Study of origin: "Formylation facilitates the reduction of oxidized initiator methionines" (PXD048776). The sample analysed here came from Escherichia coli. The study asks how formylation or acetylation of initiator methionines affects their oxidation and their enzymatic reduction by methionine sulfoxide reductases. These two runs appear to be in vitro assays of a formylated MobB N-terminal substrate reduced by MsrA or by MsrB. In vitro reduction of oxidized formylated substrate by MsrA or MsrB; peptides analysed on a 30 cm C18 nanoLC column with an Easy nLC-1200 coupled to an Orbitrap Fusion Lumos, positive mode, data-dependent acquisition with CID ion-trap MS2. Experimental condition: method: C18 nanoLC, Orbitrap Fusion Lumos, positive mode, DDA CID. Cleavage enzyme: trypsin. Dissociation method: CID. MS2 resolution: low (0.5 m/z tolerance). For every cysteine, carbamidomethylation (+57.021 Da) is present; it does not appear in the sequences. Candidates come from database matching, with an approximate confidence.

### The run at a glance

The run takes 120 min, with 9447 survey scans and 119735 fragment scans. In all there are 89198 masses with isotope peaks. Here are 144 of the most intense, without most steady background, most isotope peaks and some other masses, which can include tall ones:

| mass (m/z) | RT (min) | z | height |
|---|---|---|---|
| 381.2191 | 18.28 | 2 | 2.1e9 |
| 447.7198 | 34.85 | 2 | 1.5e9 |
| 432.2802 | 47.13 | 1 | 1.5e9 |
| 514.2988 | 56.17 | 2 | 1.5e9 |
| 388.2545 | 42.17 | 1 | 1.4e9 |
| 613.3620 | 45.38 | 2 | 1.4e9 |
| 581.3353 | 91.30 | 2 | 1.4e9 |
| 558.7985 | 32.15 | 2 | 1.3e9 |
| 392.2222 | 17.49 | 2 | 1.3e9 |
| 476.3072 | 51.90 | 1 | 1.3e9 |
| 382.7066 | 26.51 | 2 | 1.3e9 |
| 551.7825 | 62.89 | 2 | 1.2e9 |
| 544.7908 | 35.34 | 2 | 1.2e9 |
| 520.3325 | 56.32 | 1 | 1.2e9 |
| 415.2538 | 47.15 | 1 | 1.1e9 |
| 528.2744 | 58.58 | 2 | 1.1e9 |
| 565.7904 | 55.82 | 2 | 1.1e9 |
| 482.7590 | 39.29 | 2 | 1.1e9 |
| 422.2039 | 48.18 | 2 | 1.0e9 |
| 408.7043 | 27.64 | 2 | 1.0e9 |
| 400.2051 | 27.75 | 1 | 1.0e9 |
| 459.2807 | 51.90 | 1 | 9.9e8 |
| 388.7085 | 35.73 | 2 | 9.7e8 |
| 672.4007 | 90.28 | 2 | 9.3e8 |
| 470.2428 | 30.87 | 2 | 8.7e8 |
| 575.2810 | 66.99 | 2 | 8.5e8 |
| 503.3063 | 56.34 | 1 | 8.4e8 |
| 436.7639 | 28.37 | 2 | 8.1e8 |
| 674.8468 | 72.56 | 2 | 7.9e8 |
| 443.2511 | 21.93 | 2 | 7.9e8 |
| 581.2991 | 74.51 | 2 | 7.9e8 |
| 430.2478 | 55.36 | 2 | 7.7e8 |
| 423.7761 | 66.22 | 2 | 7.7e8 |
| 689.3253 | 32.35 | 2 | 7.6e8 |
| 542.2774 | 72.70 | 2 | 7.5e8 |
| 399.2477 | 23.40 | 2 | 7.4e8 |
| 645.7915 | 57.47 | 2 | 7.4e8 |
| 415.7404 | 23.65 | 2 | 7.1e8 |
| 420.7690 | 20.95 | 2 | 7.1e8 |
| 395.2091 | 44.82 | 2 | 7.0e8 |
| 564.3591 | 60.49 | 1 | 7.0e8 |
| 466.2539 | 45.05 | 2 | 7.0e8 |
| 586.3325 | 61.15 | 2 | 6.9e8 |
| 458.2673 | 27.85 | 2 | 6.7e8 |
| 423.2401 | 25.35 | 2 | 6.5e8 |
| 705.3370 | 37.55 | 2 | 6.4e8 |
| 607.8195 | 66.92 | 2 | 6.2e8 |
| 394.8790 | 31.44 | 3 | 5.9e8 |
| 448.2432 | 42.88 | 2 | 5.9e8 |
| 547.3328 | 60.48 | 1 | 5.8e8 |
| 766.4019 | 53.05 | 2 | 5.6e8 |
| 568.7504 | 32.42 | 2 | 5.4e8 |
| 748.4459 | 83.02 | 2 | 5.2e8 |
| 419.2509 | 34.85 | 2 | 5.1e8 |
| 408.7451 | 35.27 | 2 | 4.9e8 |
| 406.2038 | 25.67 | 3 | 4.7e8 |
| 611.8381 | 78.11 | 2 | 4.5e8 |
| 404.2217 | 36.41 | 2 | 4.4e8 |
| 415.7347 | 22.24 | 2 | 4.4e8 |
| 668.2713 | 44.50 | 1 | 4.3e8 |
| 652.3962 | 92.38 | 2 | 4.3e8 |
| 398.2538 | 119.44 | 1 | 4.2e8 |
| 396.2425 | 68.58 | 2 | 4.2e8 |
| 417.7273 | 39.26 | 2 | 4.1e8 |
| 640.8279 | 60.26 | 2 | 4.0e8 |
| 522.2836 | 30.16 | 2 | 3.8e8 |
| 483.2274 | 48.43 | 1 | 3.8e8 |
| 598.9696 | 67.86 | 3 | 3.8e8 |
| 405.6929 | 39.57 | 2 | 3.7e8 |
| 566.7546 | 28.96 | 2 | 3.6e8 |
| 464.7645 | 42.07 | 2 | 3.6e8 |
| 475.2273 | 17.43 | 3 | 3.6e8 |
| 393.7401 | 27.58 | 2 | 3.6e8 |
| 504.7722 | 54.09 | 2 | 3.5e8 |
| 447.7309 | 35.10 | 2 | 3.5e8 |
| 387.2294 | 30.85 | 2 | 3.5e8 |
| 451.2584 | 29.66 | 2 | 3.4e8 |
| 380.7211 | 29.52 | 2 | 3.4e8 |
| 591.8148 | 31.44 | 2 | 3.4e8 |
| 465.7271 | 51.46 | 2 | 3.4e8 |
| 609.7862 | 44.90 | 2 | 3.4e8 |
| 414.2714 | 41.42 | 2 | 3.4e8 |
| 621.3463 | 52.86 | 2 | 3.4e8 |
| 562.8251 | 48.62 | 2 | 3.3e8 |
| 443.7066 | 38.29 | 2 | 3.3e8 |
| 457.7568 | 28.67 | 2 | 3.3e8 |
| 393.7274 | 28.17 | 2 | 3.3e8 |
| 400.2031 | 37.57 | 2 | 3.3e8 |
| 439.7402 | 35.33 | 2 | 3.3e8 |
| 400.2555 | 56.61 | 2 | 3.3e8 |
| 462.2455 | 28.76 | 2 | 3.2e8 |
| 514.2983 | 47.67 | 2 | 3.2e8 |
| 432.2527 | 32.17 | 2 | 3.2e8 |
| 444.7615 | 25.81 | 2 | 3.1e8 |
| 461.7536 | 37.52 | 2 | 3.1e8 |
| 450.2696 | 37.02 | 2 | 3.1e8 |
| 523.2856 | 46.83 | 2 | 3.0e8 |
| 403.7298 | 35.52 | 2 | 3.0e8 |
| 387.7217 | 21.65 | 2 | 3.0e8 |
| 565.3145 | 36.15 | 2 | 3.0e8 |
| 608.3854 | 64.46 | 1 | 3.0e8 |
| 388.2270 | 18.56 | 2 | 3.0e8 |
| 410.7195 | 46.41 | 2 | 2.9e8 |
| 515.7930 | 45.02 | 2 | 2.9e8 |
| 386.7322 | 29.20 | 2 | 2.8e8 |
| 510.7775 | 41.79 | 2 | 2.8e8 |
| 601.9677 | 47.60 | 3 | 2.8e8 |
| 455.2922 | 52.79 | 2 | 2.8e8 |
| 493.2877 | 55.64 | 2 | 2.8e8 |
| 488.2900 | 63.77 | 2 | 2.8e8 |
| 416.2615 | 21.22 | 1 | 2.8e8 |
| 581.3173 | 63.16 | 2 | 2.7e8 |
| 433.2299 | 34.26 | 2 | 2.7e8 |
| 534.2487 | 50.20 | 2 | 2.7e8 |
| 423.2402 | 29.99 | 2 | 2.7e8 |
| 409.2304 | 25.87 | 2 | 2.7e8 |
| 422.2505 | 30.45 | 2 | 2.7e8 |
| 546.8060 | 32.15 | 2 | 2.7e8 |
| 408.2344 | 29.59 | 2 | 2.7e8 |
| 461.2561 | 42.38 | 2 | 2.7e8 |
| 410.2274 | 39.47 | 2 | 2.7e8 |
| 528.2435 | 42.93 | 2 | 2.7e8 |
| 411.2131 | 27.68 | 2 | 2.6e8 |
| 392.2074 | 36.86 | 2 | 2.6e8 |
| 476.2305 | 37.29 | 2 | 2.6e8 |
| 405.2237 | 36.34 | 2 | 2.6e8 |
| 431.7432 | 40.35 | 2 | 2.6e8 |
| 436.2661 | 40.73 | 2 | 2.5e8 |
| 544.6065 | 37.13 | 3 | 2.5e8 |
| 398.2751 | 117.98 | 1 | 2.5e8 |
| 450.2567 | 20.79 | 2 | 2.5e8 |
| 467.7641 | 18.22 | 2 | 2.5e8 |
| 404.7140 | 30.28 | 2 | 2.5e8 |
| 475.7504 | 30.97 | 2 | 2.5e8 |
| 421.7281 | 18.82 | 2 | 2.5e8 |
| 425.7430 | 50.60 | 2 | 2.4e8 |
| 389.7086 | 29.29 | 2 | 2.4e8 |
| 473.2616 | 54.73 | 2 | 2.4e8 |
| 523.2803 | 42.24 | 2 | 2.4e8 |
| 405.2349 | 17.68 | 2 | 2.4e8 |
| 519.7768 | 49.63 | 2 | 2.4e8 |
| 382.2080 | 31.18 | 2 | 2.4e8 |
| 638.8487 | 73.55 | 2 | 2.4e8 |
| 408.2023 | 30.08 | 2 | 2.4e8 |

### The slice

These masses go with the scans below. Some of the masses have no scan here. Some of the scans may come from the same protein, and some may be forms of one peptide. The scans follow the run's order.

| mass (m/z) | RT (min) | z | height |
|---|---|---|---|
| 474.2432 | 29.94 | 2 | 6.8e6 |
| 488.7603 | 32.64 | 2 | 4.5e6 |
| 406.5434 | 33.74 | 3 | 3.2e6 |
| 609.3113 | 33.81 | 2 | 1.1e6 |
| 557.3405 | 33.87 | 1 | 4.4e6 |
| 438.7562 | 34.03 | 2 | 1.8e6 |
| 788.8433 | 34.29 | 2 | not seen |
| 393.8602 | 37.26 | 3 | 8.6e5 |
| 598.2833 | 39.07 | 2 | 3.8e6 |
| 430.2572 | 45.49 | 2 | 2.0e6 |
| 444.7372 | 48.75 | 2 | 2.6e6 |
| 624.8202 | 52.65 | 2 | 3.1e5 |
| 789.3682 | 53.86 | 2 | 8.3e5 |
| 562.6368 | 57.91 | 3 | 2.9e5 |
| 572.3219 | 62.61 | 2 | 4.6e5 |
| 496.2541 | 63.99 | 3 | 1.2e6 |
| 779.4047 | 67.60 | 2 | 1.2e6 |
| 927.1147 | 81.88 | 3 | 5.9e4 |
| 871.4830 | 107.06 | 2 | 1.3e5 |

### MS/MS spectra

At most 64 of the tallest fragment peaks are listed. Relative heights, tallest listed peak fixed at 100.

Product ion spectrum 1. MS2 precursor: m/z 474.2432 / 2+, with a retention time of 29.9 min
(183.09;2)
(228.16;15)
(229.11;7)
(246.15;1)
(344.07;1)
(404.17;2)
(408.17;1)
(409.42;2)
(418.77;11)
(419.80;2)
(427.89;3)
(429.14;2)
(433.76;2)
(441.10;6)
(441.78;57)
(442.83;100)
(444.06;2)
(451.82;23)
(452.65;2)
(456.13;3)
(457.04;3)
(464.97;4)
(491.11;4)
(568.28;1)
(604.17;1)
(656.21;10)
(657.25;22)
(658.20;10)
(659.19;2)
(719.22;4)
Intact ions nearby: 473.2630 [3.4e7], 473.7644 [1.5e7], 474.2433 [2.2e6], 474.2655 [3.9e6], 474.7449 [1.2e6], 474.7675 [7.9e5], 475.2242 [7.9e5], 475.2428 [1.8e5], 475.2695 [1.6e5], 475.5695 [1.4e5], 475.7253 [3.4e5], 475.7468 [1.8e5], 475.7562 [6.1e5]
Peak assignments: 491.11 y5; 719.22 y7 +DL; 228.16 y2-H2O
Match: LDDLSTGAR
Est. probability: 0.90
From: Hydrogenase-2 operon protein HybA (hybA, P0AAJ9)

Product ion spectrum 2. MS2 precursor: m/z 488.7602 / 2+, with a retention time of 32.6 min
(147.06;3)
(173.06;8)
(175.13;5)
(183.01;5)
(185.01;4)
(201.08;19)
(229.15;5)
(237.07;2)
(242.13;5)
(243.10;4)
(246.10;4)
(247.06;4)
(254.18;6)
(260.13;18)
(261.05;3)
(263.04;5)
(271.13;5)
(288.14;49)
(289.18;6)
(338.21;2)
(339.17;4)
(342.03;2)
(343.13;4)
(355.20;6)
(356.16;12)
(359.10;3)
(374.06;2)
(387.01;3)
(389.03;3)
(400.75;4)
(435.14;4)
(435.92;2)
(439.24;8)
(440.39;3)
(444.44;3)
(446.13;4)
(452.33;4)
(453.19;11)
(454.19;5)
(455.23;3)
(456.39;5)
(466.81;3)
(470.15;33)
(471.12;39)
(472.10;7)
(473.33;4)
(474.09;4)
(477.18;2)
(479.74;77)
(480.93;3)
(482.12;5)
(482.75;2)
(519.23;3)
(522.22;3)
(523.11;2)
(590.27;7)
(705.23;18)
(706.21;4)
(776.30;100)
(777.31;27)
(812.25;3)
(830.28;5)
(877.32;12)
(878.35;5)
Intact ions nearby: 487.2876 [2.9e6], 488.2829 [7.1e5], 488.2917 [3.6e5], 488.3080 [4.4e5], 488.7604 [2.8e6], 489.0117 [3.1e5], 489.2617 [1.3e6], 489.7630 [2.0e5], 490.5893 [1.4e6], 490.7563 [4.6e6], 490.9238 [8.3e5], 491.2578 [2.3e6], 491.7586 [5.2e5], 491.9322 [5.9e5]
Peak assignments: 147.06 y1 +K; 260.13 y2 +I; 519.23 y4 +CV; 590.27 y5 +A; 705.23 y6 +D; 776.30 y7 +A; 877.32 y8 +T; 201.08 b2 +VT; 387.01 b4 +AD; 830.28 b8; 242.13 y2-H2O; 183.01 b2-H2O; 812.25 b8-H2O; 173.06 a2; 479.74 parent-H2O 2+; 706.21 y6 isotope; 777.31 y7 isotope; 878.35 y8 isotope
Match: VTADACVIK
Est. probability: 0.99
From: Probable hypoxanthine oxidase XdhD (xdhD, Q8XD64)

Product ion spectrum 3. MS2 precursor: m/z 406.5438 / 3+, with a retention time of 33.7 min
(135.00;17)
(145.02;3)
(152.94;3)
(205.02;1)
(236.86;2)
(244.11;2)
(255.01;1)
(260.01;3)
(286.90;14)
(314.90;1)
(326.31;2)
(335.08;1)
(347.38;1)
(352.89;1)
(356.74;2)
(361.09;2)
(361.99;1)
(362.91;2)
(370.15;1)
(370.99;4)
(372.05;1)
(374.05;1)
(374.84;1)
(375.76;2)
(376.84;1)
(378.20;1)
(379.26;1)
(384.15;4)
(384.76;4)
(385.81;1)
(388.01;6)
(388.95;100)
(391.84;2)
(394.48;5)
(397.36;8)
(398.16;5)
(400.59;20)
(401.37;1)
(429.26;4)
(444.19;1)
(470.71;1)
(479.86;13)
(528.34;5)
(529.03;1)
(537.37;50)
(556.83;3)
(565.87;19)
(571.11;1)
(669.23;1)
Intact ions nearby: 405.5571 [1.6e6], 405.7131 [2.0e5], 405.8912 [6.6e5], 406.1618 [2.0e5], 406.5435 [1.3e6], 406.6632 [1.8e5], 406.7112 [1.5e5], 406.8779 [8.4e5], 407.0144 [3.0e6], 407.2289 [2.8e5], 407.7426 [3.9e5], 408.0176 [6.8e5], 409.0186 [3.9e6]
Peak assignments: 244.11 y2 +PK; 286.90 y7 3+; 479.86 y8 2+ +T; 537.37 y9 2+ +D; 565.87 y10 2+ +G; 145.02 b2 +SG; 260.01 b3 +D; 556.83 y10-H2O 2+; 400.59 parent-H2O 3+
Match: SGDTYLHTVPK
Est. probability: 0.99
From: Hydrogenase-2 operon protein HybA (hybA, P0AAJ9)

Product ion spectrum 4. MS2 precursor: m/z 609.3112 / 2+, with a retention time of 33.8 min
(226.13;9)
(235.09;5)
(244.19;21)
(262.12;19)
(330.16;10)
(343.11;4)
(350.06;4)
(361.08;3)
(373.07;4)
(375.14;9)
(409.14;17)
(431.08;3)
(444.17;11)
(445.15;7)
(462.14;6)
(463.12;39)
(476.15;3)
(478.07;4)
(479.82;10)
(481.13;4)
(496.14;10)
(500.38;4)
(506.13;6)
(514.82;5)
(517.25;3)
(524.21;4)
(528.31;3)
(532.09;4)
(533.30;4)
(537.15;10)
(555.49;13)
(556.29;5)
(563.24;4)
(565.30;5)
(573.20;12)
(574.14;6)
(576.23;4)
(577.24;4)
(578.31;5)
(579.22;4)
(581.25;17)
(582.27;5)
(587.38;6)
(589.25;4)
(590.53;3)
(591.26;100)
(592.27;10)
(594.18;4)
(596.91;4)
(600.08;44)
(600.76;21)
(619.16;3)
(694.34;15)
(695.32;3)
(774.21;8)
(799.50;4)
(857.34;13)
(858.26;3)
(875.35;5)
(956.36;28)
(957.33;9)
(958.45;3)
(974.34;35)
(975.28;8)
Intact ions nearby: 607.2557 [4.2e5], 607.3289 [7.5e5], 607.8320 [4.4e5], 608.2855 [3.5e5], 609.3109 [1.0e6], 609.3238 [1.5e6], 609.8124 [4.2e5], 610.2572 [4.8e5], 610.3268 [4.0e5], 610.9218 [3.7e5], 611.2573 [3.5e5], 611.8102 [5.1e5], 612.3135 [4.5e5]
Same neutral mass as scan 3, at another charge and at about the same time. The peaks in common include scan 3's y2, y8 2+ and y9 2+.
Peak assignments: 244.19 y2 +PK; 444.17 y4 +TV; 581.25 y5 +H; 694.34 y6 +L; 479.82 y8 2+ +TY; 537.15 y9 2+ +D; 361.08 b4; 524.21 b5 +Y; 774.21 b7 +LH; 875.35 b8 +T; 974.34 b9 +V; 226.13 y2-H2O; 563.24 y5-H2O; 506.13 b5-H2O; 619.16 b6-H2O; 956.36 b9-H2O; 496.14 a5; 857.34 y7 or b8-H2O; 600.08 parent-H2O 2+; 582.27 y5 isotope; 695.32 y6 isotope; 957.33 b9-H2O isotope; 975.28 b9 isotope
Match: SGDTYLHTVPK
Est. probability: 0.99
From: Hydrogenase-2 operon protein HybA (hybA, P0AAJ9)

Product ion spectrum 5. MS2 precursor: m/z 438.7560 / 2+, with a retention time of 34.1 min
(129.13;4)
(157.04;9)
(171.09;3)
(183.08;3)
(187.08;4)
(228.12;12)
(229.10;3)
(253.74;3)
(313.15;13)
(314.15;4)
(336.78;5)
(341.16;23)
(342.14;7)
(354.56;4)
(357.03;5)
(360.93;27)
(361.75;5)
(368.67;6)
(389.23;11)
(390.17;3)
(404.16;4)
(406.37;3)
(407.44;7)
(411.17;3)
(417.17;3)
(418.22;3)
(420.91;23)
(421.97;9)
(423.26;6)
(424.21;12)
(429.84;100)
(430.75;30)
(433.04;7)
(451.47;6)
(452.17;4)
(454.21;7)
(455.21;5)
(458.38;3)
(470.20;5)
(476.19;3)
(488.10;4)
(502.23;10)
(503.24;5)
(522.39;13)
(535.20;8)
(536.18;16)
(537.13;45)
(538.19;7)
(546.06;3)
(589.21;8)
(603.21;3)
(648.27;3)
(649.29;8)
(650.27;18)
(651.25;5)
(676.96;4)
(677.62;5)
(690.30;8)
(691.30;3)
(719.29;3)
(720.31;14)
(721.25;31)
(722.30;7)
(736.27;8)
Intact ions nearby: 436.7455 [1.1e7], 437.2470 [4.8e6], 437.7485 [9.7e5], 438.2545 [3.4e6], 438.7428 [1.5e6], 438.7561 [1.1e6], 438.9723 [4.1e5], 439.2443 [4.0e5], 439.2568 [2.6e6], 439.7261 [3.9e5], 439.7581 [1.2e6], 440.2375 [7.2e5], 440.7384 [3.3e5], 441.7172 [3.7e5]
Peak assignments: 535.20 y4; 648.27 y5 +I; 719.29 y6 +A; 157.04 b2 +GV; 228.12 b3 +A; 341.16 b4 +I; 454.21 b5 +I; 404.16 y3-H2O; 313.15 a4
Match: GVAIIM[Oxidation]QK with an M+1 precursor
Est. probability: 0.30
Alternatives: RIALTM[Oxidation]R (0.10)
From: Probable hypoxanthine oxidase XdhD (xdhD, Q8XD64), if the peptide is right

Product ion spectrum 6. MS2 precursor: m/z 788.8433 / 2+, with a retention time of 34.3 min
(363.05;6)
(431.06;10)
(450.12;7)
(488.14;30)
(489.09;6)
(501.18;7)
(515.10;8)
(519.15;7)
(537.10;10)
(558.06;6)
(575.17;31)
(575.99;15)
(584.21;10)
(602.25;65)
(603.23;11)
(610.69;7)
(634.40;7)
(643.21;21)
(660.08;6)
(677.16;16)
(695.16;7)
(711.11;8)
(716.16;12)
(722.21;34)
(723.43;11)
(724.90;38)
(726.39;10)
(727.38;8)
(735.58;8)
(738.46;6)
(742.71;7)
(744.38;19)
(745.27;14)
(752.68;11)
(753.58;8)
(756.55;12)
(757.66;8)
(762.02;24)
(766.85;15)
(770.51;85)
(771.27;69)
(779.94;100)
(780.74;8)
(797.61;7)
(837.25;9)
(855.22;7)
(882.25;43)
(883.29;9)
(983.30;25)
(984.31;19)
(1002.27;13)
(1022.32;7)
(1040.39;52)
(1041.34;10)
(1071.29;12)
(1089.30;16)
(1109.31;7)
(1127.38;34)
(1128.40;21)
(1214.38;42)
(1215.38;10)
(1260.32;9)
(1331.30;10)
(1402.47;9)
Peak assignments: 431.06 y4; 488.14 y5 +G; 575.17 y6 +S; 722.21 y7 +F; 882.25 y8 +C; 983.30 y9 +T; 1040.39 y10 +G; 1127.38 y11 +S; 1214.38 y12 +S; 643.21 y13 2+ +A; 724.90 y14 2+ +Y; 363.05 b4; 450.12 b5 +S; 537.10 b6 +S; 695.16 b8 +GT; 855.22 b9 +C; 1002.27 b10 +F; 1089.30 b11 +S; 1260.32 b13 +GN; 1331.30 b14 +A; 1402.47 b15 +A; 558.06 y6-NH3; 1022.32 y10-H2O; 1109.31 y11-H2O; 519.15 b6-H2O; 677.16 b8-H2O; 837.25 b9-H2O; 1071.29 b11-H2O; 779.94 parent-H2O 2+; 489.09 y5 isotope; 575.99 y6 isotope; 883.29 y8 isotope; 1041.34 y10 isotope; 1128.40 y11 isotope; 1215.38 y12 isotope
Match: GAYASSGTCFSGNAAR
Est. probability: 0.99
From: Probable hypoxanthine oxidase XdhD (xdhD, Q8XD64)

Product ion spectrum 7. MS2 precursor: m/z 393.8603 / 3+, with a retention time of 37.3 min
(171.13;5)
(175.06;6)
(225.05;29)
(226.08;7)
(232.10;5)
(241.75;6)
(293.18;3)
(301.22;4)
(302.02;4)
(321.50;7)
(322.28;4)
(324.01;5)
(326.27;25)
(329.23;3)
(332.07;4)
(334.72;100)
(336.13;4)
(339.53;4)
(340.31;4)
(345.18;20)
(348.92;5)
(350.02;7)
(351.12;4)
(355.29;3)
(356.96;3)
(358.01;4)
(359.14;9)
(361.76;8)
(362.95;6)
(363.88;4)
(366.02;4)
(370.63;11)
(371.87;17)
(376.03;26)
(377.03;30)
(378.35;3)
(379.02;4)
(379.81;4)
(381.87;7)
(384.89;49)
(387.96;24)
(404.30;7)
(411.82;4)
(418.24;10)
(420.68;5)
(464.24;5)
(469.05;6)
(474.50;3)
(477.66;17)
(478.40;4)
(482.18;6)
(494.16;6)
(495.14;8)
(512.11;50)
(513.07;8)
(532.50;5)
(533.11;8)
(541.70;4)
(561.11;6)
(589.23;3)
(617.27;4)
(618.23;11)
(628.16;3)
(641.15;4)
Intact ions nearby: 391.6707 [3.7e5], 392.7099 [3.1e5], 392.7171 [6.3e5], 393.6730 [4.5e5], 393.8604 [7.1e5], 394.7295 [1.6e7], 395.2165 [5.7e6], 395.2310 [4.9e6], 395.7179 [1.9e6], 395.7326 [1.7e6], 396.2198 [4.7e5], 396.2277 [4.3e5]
Peak assignments: 175.06 y1 +R; 232.10 y2 +G; 345.18 y3 +I; 482.18 y4 +H; 334.72 y5 2+ +W; 477.66 y8 2+ +NGD; 512.11 b5; 418.24 b7 2+ +WH; 387.96 parent-H2O 3+; 513.07 b5 isotope
Match: PQNGDWHIGR
Est. probability: 0.99
From: Probable hypoxanthine oxidase XdhD (xdhD, Q8XD64)

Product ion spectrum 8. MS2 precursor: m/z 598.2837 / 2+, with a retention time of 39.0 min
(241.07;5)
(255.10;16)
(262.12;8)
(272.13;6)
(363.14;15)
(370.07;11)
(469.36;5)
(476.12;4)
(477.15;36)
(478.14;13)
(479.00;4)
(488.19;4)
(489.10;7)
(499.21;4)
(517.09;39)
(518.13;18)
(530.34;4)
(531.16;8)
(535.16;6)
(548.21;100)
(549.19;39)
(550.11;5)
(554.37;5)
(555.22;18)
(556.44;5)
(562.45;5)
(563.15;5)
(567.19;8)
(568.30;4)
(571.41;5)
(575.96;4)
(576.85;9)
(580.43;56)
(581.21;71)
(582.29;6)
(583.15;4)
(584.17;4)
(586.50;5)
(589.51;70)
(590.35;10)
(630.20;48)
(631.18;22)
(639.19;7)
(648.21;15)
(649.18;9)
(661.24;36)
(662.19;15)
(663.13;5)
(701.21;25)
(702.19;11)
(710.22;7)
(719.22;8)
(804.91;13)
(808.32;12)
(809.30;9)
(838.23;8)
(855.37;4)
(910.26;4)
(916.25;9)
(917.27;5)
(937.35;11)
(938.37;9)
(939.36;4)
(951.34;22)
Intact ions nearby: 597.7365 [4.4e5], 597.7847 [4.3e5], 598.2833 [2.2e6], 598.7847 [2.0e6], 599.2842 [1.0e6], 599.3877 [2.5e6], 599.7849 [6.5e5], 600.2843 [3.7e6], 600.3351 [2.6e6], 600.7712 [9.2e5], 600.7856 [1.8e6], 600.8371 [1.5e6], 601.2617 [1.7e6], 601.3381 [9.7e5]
Peak assignments: 262.12 y2 +SR; 363.14 y3 +T; 477.15 y4 +N; 548.21 y5 +A; 661.24 y6 +I; 808.32 y7 +F; 937.35 y8 +E; 535.16 b4; 648.21 b5 +I; 719.22 b6 +A; 531.16 y5-NH3; 241.07 b2-H2O; 370.07 b3-H2O; 517.09 b4-H2O; 630.20 b5-H2O; 701.21 b6-H2O; 916.25 b8-H2O; 589.51 parent-H2O 2+; 478.14 y4 isotope; 518.13 b4-H2O isotope; 549.19 y5 isotope; 631.18 b5-H2O isotope; 662.19 y6 isotope; 702.19 b6-H2O isotope
Match: EEEFIANTSR
Est. probability: 0.99
From: Probable hypoxanthine oxidase XdhD (xdhD, Q8XD64)

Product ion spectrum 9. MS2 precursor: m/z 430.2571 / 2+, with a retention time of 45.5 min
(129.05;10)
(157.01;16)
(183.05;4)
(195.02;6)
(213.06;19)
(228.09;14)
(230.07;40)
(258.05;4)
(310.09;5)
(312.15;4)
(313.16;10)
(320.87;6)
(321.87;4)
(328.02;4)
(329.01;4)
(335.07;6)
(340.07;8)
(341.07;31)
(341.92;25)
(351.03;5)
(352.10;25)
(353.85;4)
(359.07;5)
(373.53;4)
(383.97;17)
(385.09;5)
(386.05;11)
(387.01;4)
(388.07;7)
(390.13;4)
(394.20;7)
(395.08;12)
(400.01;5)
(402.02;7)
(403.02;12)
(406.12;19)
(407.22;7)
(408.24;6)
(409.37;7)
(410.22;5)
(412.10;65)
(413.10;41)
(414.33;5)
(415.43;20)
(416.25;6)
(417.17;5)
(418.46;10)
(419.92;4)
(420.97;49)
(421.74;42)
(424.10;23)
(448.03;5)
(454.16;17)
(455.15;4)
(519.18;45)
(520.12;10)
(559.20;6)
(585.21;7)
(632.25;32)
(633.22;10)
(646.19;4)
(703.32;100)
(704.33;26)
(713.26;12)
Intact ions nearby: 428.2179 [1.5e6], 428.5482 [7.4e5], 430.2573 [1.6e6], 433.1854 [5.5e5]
Peak assignments: 406.12 y3 +MQK; 519.18 y4 +I; 632.25 y5 +I; 703.32 y6 +A; 352.10 y6 2+; 157.01 b2 +GV; 228.09 b3 +A; 341.07 b4 +I; 454.16 b5 +I; 585.21 b6 +M; 713.26 b7 +Q; 258.05 y2-NH3; 388.07 y3-H2O; 313.16 a4; 129.05 a2 or y1-H2O; 420.97 parent-H2O 2+; 407.22 y3 isotope; 455.15 b5 isotope; 520.12 y4 isotope; 633.22 y5 isotope; 704.33 y6 isotope
Match: GVAIIMQK
Est. probability: 0.99
From: Probable hypoxanthine oxidase XdhD (xdhD, Q8XD64)

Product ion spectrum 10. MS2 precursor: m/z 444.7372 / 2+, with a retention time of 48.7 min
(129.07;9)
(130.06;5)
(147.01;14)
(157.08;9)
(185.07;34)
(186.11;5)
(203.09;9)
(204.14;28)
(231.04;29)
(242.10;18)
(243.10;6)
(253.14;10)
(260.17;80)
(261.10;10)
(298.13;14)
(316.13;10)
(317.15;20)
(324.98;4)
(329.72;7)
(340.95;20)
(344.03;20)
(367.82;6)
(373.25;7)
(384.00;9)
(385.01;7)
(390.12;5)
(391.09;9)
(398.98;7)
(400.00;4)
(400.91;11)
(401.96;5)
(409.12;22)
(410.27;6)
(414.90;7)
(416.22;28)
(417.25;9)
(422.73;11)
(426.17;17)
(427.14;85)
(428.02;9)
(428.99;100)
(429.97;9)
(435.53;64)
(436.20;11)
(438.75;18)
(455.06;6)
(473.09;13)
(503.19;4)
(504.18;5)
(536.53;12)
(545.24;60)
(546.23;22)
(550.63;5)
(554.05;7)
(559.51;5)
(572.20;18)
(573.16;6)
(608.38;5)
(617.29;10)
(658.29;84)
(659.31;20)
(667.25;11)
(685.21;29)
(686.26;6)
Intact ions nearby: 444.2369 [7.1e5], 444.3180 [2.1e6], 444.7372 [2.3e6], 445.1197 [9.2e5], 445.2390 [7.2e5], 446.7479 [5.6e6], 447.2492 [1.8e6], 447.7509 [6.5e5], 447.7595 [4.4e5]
Peak assignments: 147.01 y1 +K; 204.14 y2 +G; 317.15 y3 +I; 416.22 y4 +V; 545.24 y5 +E; 658.29 y6 +L; 329.72 y6 2+; 231.04 b2 +DD; 344.03 b3 +L; 473.09 b4 +E; 572.20 b5 +V; 685.21 b6 +I; 129.07 y1-H2O; 455.06 b4-H2O; 667.25 b6-H2O; 316.13 a3; 435.53 parent-H2O 2+; 417.25 y4 isotope; 546.23 y5 isotope; 573.16 b5 isotope; 659.31 y6 isotope; 686.26 b6 isotope
Match: DDLEVIGK
Est. probability: 0.99
From: Probable hypoxanthine oxidase XdhD (xdhD, Q8XD64)

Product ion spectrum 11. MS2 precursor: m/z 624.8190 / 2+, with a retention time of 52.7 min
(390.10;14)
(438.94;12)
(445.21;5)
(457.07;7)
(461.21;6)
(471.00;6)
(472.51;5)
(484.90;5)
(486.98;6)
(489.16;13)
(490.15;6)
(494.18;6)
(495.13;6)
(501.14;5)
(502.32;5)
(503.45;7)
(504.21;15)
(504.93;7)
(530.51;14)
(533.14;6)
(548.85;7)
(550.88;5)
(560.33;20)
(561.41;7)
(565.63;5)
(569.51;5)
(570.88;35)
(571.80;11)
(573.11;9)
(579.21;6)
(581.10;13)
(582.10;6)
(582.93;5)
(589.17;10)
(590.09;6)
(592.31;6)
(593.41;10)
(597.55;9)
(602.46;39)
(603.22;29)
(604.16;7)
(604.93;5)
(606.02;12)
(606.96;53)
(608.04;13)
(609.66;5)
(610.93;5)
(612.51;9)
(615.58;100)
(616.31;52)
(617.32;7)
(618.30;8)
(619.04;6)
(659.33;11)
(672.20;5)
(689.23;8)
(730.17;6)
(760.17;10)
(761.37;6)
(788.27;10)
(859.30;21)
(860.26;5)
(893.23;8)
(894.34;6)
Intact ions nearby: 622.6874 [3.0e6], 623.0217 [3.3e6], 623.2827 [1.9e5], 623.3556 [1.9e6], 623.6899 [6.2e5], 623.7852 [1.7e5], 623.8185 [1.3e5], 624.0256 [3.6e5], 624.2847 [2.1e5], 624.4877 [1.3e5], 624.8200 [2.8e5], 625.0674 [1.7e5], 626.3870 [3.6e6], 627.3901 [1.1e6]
Peak assignments: 489.16 y4; 560.33 y5 +A; 659.33 y6 +V; 788.27 y7 +E; 461.21 b5; 689.23 b7 +EV; 760.17 b8 +A; 573.11 b6-NH3; 672.20 b7-NH3; 390.10 b4 or y3; 859.30 b9 or y8; 615.58 parent-H2O 2+; 561.41 y5 isotope; 761.37 b8 isotope
Match: GANFAEVAVNTR
Est. probability: 0.99
From: Probable hypoxanthine oxidase XdhD (xdhD, Q8XD64)

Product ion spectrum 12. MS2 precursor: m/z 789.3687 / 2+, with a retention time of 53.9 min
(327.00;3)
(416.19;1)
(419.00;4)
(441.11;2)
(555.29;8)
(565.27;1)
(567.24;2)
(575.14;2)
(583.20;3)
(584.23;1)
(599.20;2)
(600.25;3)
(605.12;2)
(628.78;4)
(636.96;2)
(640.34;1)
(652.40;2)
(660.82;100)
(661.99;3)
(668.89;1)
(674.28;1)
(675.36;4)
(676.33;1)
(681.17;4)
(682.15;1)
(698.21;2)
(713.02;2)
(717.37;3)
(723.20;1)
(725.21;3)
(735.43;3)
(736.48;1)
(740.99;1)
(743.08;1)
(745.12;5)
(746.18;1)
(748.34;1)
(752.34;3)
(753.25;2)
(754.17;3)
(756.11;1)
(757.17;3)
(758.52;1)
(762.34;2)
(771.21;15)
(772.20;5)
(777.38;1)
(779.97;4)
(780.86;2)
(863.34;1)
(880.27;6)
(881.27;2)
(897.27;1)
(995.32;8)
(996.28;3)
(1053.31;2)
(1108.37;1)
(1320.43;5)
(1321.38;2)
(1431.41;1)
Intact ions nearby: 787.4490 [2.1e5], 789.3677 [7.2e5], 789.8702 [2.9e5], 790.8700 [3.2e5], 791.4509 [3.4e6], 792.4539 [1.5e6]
Peak assignments: 681.17 y5; 752.34 y6 +A; 995.32 y8 +DQ; 1320.43 y11 +PDI; 660.82 y11 2+; 717.37 y12 2+ +I; 583.20 b6; 698.21 b7 +D; 327.00 a4; 555.29 a6; 584.23 b6 isotope; 682.15 y5 isotope; 996.28 y8 isotope; 1321.38 y11 isotope
Match: SGIPDIDQANCM[Oxidation]IK
Est. probability: 0.99
From: Probable hypoxanthine oxidase XdhD (xdhD, Q8XD64)

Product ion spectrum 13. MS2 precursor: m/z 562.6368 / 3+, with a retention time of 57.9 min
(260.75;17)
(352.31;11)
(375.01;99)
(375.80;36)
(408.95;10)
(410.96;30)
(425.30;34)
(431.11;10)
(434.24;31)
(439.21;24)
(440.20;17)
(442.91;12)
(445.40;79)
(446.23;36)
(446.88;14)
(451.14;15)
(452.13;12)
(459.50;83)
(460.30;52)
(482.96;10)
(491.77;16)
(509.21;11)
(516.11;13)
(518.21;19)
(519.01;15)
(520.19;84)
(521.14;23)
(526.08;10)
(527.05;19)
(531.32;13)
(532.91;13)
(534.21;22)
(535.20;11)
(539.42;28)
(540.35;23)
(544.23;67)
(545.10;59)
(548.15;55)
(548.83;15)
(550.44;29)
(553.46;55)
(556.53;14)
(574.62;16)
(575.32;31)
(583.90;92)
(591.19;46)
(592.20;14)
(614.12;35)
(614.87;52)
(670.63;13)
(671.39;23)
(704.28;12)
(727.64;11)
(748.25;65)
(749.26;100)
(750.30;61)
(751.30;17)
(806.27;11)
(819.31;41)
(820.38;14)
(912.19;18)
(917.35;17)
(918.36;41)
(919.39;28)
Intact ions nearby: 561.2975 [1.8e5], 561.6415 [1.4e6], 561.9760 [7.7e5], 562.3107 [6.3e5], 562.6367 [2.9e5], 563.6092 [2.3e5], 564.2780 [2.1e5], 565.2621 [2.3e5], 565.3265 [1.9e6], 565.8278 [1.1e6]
Peak assignments: 520.19 y4; 260.75 y4 2+; 591.19 y5 +A; 704.28 y6 +I; 819.31 y7 +D; 434.24 b8 2+; 491.77 b9 2+ +D; 548.15 b10 2+ +I; 583.90 b11 2+ +A; 521.14 y4 isotope; 592.20 y5 isotope; 820.38 y7 isotope
Match: KNNPQATIDIAPTFR
Est. probability: 0.90
From: Probable hypoxanthine oxidase XdhD (xdhD, Q8XD64)

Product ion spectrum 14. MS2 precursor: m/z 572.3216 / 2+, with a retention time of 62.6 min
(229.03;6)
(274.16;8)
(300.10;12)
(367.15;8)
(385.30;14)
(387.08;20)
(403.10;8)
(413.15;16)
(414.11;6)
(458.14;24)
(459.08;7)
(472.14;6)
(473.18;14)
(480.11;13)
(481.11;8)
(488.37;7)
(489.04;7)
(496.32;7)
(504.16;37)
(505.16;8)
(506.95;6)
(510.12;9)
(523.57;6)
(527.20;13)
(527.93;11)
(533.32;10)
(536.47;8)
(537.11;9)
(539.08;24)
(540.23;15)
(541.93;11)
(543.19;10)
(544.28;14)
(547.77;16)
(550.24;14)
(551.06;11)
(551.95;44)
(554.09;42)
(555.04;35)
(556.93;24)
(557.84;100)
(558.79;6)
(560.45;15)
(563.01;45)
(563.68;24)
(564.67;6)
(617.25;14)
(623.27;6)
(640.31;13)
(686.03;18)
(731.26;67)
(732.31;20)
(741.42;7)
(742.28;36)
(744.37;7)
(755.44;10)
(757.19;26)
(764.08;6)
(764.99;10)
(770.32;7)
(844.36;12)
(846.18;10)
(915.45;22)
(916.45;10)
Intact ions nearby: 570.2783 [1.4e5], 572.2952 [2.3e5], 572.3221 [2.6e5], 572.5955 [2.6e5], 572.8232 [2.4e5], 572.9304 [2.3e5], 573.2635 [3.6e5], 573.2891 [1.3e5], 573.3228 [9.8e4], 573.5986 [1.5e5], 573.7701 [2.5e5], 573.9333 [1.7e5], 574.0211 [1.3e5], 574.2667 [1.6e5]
Peak assignments: 274.16 y2 +VR; 403.10 y3 +E; 504.16 y4 +T; 617.25 y5 +I; 731.26 y6 +N; 844.36 y7 +I; 915.45 y8 +A; 458.14 y8 2+; 229.03 b2 +ID; 300.10 b3 +A; 413.15 b4 +I; 527.20 b5 +N; 640.31 b6 +I; 741.42 b7 +T; 510.12 b5-NH3; 623.27 b6-NH3; 563.01 parent-H2O 2+; 414.11 b4 isotope; 505.16 y4 isotope; 732.31 y6 isotope; 916.45 y8 isotope
Match: IDAINITEVR
Est. probability: 0.99
From: Respiratory nitrate reductase 2 beta chain (narY, P19318)

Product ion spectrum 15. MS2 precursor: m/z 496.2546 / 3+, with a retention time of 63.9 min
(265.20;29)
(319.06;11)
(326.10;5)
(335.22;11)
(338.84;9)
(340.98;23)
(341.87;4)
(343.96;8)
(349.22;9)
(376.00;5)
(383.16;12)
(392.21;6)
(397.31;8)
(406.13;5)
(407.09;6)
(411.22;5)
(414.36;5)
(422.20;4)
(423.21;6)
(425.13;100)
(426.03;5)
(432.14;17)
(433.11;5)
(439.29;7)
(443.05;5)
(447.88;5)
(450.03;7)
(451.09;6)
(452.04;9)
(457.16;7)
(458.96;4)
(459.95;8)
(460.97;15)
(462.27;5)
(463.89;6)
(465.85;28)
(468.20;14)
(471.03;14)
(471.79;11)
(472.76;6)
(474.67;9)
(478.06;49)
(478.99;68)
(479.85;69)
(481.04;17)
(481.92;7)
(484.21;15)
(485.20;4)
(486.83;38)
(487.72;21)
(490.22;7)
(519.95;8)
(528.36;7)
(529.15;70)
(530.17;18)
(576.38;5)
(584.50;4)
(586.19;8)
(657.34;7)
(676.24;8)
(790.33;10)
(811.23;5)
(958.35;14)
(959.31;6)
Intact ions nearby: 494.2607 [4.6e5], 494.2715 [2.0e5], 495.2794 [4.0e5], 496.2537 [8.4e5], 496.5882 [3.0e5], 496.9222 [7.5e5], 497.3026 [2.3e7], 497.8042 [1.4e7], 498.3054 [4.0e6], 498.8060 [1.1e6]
Peak assignments: 319.06 y3 +GSR; 432.14 y4 +I; 529.15 y5 +P; 265.20 y5 2+; 676.24 y6 +F; 338.84 y6 2+; 790.33 y7 +N; 452.04 y8 2+ +I; 471.03 b4; 349.22 b6 2+ +II; 811.23 b7 +N; 406.13 b7 2+; 958.35 b8 +F; 479.85 b8 2+; 397.31 b7-H2O 2+; 433.11 y4 isotope; 530.17 y5 isotope; 959.31 b8 isotope
Match: GEHM[Oxidation]IINFPIGSR
Est. probability: 0.95
From: Probable hypoxanthine oxidase XdhD (xdhD, Q8XD64)

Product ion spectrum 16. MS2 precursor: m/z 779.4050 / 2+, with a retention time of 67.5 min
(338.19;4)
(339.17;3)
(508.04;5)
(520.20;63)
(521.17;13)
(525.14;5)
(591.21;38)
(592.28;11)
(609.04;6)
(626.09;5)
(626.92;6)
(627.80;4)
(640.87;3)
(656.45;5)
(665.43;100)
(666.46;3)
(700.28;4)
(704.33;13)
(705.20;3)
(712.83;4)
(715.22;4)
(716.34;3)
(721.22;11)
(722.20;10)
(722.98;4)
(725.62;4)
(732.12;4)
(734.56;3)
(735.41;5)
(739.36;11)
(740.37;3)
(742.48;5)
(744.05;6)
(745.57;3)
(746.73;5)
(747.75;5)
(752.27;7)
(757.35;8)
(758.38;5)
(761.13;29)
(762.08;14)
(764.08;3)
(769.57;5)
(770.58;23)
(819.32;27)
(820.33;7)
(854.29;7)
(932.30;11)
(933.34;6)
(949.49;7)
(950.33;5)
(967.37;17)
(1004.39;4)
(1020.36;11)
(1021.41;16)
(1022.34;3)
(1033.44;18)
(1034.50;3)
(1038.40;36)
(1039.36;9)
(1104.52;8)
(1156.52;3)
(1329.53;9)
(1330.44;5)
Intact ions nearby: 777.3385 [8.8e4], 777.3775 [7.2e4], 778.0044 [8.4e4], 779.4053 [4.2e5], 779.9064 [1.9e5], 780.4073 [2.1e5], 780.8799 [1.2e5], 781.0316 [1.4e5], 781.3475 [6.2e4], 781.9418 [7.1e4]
Compared with scan 13, this peptide measures about 128.09 Da lighter. The peaks in common include scan 13's y4, y5, y6 and y7.
Peak assignments: 520.20 y4; 591.21 y5 +A; 704.33 y6 +I; 819.32 y7 +D; 932.30 y8 +I; 1033.44 y9 +T; 1104.52 y10 +A; 1329.53 y12 +PQ; 665.43 y12 2+; 525.14 b5; 626.09 b6 +T; 739.36 b7 +I; 854.29 b8 +D; 967.37 b9 +I; 1038.40 b10 +A; 508.04 b5-NH3; 721.22 b7-H2O; 949.49 b9-H2O; 1020.36 b10-H2O; 1021.41 b10-NH3; 770.58 parent-H2O 2+; 521.17 y4 isotope; 592.28 y5 isotope; 705.20 y6 isotope; 740.37 b7 isotope; 820.33 y7 isotope; 933.34 y8 isotope; 1022.34 b10-NH3 isotope; 1034.50 y9 isotope; 1039.36 b10 isotope; 1330.44 y12 isotope
Match: NNPQATIDIAPTFR
Est. probability: 0.99
From: Probable hypoxanthine oxidase XdhD (xdhD, Q8XD64)

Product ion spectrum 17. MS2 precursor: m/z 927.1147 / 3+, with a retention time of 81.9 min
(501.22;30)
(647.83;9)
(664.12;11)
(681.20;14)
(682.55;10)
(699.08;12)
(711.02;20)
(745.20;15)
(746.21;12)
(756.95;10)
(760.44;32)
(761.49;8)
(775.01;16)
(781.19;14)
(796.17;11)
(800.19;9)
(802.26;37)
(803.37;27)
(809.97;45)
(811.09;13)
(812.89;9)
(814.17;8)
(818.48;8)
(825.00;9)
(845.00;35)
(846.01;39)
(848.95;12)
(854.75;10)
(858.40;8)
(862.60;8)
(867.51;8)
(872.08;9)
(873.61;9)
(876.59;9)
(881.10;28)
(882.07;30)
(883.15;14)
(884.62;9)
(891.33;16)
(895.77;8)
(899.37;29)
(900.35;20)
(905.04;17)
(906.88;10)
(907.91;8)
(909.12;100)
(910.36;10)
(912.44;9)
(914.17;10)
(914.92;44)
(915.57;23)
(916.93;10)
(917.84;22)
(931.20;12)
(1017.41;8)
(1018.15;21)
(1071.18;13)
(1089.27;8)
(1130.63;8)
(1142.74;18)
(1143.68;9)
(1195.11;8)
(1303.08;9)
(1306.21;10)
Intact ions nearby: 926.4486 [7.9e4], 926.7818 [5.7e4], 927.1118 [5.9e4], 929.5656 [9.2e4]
Peak assignments: no ion series assigned
Match: unassigned

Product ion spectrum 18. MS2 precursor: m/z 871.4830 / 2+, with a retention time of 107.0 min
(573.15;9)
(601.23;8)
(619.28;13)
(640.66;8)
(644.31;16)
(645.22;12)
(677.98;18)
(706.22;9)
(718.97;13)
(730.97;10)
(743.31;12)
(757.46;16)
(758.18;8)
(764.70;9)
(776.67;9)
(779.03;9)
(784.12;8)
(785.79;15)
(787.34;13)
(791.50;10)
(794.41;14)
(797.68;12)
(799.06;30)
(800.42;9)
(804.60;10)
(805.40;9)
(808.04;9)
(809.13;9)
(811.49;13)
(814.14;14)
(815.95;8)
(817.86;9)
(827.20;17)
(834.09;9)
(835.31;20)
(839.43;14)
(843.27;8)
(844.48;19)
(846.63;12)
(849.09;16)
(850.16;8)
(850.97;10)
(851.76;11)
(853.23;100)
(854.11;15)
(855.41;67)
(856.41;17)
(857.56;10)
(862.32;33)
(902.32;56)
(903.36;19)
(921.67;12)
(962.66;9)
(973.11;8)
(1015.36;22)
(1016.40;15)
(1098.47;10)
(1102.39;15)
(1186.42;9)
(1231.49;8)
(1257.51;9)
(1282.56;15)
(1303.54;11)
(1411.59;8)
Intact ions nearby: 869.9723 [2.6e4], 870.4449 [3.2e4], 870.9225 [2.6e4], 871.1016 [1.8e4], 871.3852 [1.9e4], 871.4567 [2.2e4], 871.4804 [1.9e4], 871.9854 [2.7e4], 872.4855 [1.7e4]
Peak assignments: 573.15 y5; 644.31 y6 +A; 757.46 y7 +I; 1015.36 y9 +EE; 1102.39 y10 +S; 1231.49 y11 +E; 1098.47 b11; 1282.56 b13 +AL; 1411.59 b14 +E; 862.32 parent-H2O 2+; 1016.40 y9 isotope
Match: VAAVVAESEEIALEALK
Est. probability: 0.90
From: Probable hypoxanthine oxidase XdhD (xdhD, Q8XD64)

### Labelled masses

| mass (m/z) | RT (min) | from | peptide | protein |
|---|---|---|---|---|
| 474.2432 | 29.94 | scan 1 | LDDLSTGAR | hybA |
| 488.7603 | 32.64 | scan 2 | VTADACVIK | xdhD |
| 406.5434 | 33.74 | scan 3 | SGDTYLHTVPK | hybA |
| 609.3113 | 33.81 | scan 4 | SGDTYLHTVPK | hybA |
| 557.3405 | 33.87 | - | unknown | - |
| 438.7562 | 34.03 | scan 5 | GVAIIM[Oxidation]QK with an M+1 precursor (only a guess) | xdhD, if the peptide is right |
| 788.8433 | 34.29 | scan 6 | GAYASSGTCFSGNAAR | xdhD |
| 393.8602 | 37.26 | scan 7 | PQNGDWHIGR | xdhD |
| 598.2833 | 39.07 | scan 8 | EEEFIANTSR | xdhD |
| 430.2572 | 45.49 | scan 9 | GVAIIMQK | xdhD |
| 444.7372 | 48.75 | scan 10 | DDLEVIGK | xdhD |
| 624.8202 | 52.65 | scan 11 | GANFAEVAVNTR | xdhD |
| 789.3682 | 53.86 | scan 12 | SGIPDIDQANCM[Oxidation]IK | xdhD |
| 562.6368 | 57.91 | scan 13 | KNNPQATIDIAPTFR | xdhD |
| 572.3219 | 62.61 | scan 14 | IDAINITEVR | narY |
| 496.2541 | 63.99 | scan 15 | GEHM[Oxidation]IINFPIGSR | xdhD |
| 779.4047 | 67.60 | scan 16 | NNPQATIDIAPTFR | xdhD |
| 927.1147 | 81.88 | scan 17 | unknown | - |
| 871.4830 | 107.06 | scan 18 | VAAVVAESEEIALEALK | xdhD |

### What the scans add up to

- Scans 1, 3 and 4: 2 peptides of Hydrogenase-2 operon protein HybA (hybA, P0AAJ9). These scans cover residues 235-245 and 277-285 of its 328 residues.
- Scans 2, 6, 7, 8, 9, 10, 11, 12, 13, 15, 16 and 18: 12 peptides of Probable hypoxanthine oxidase XdhD (xdhD, Q8XD64). These scans cover residues 152-174, 196-204, 272-288, 340-352, 475-484, 639-670, 724-739 and 813-824 of its 956 residues. Scan 5 may belong here too.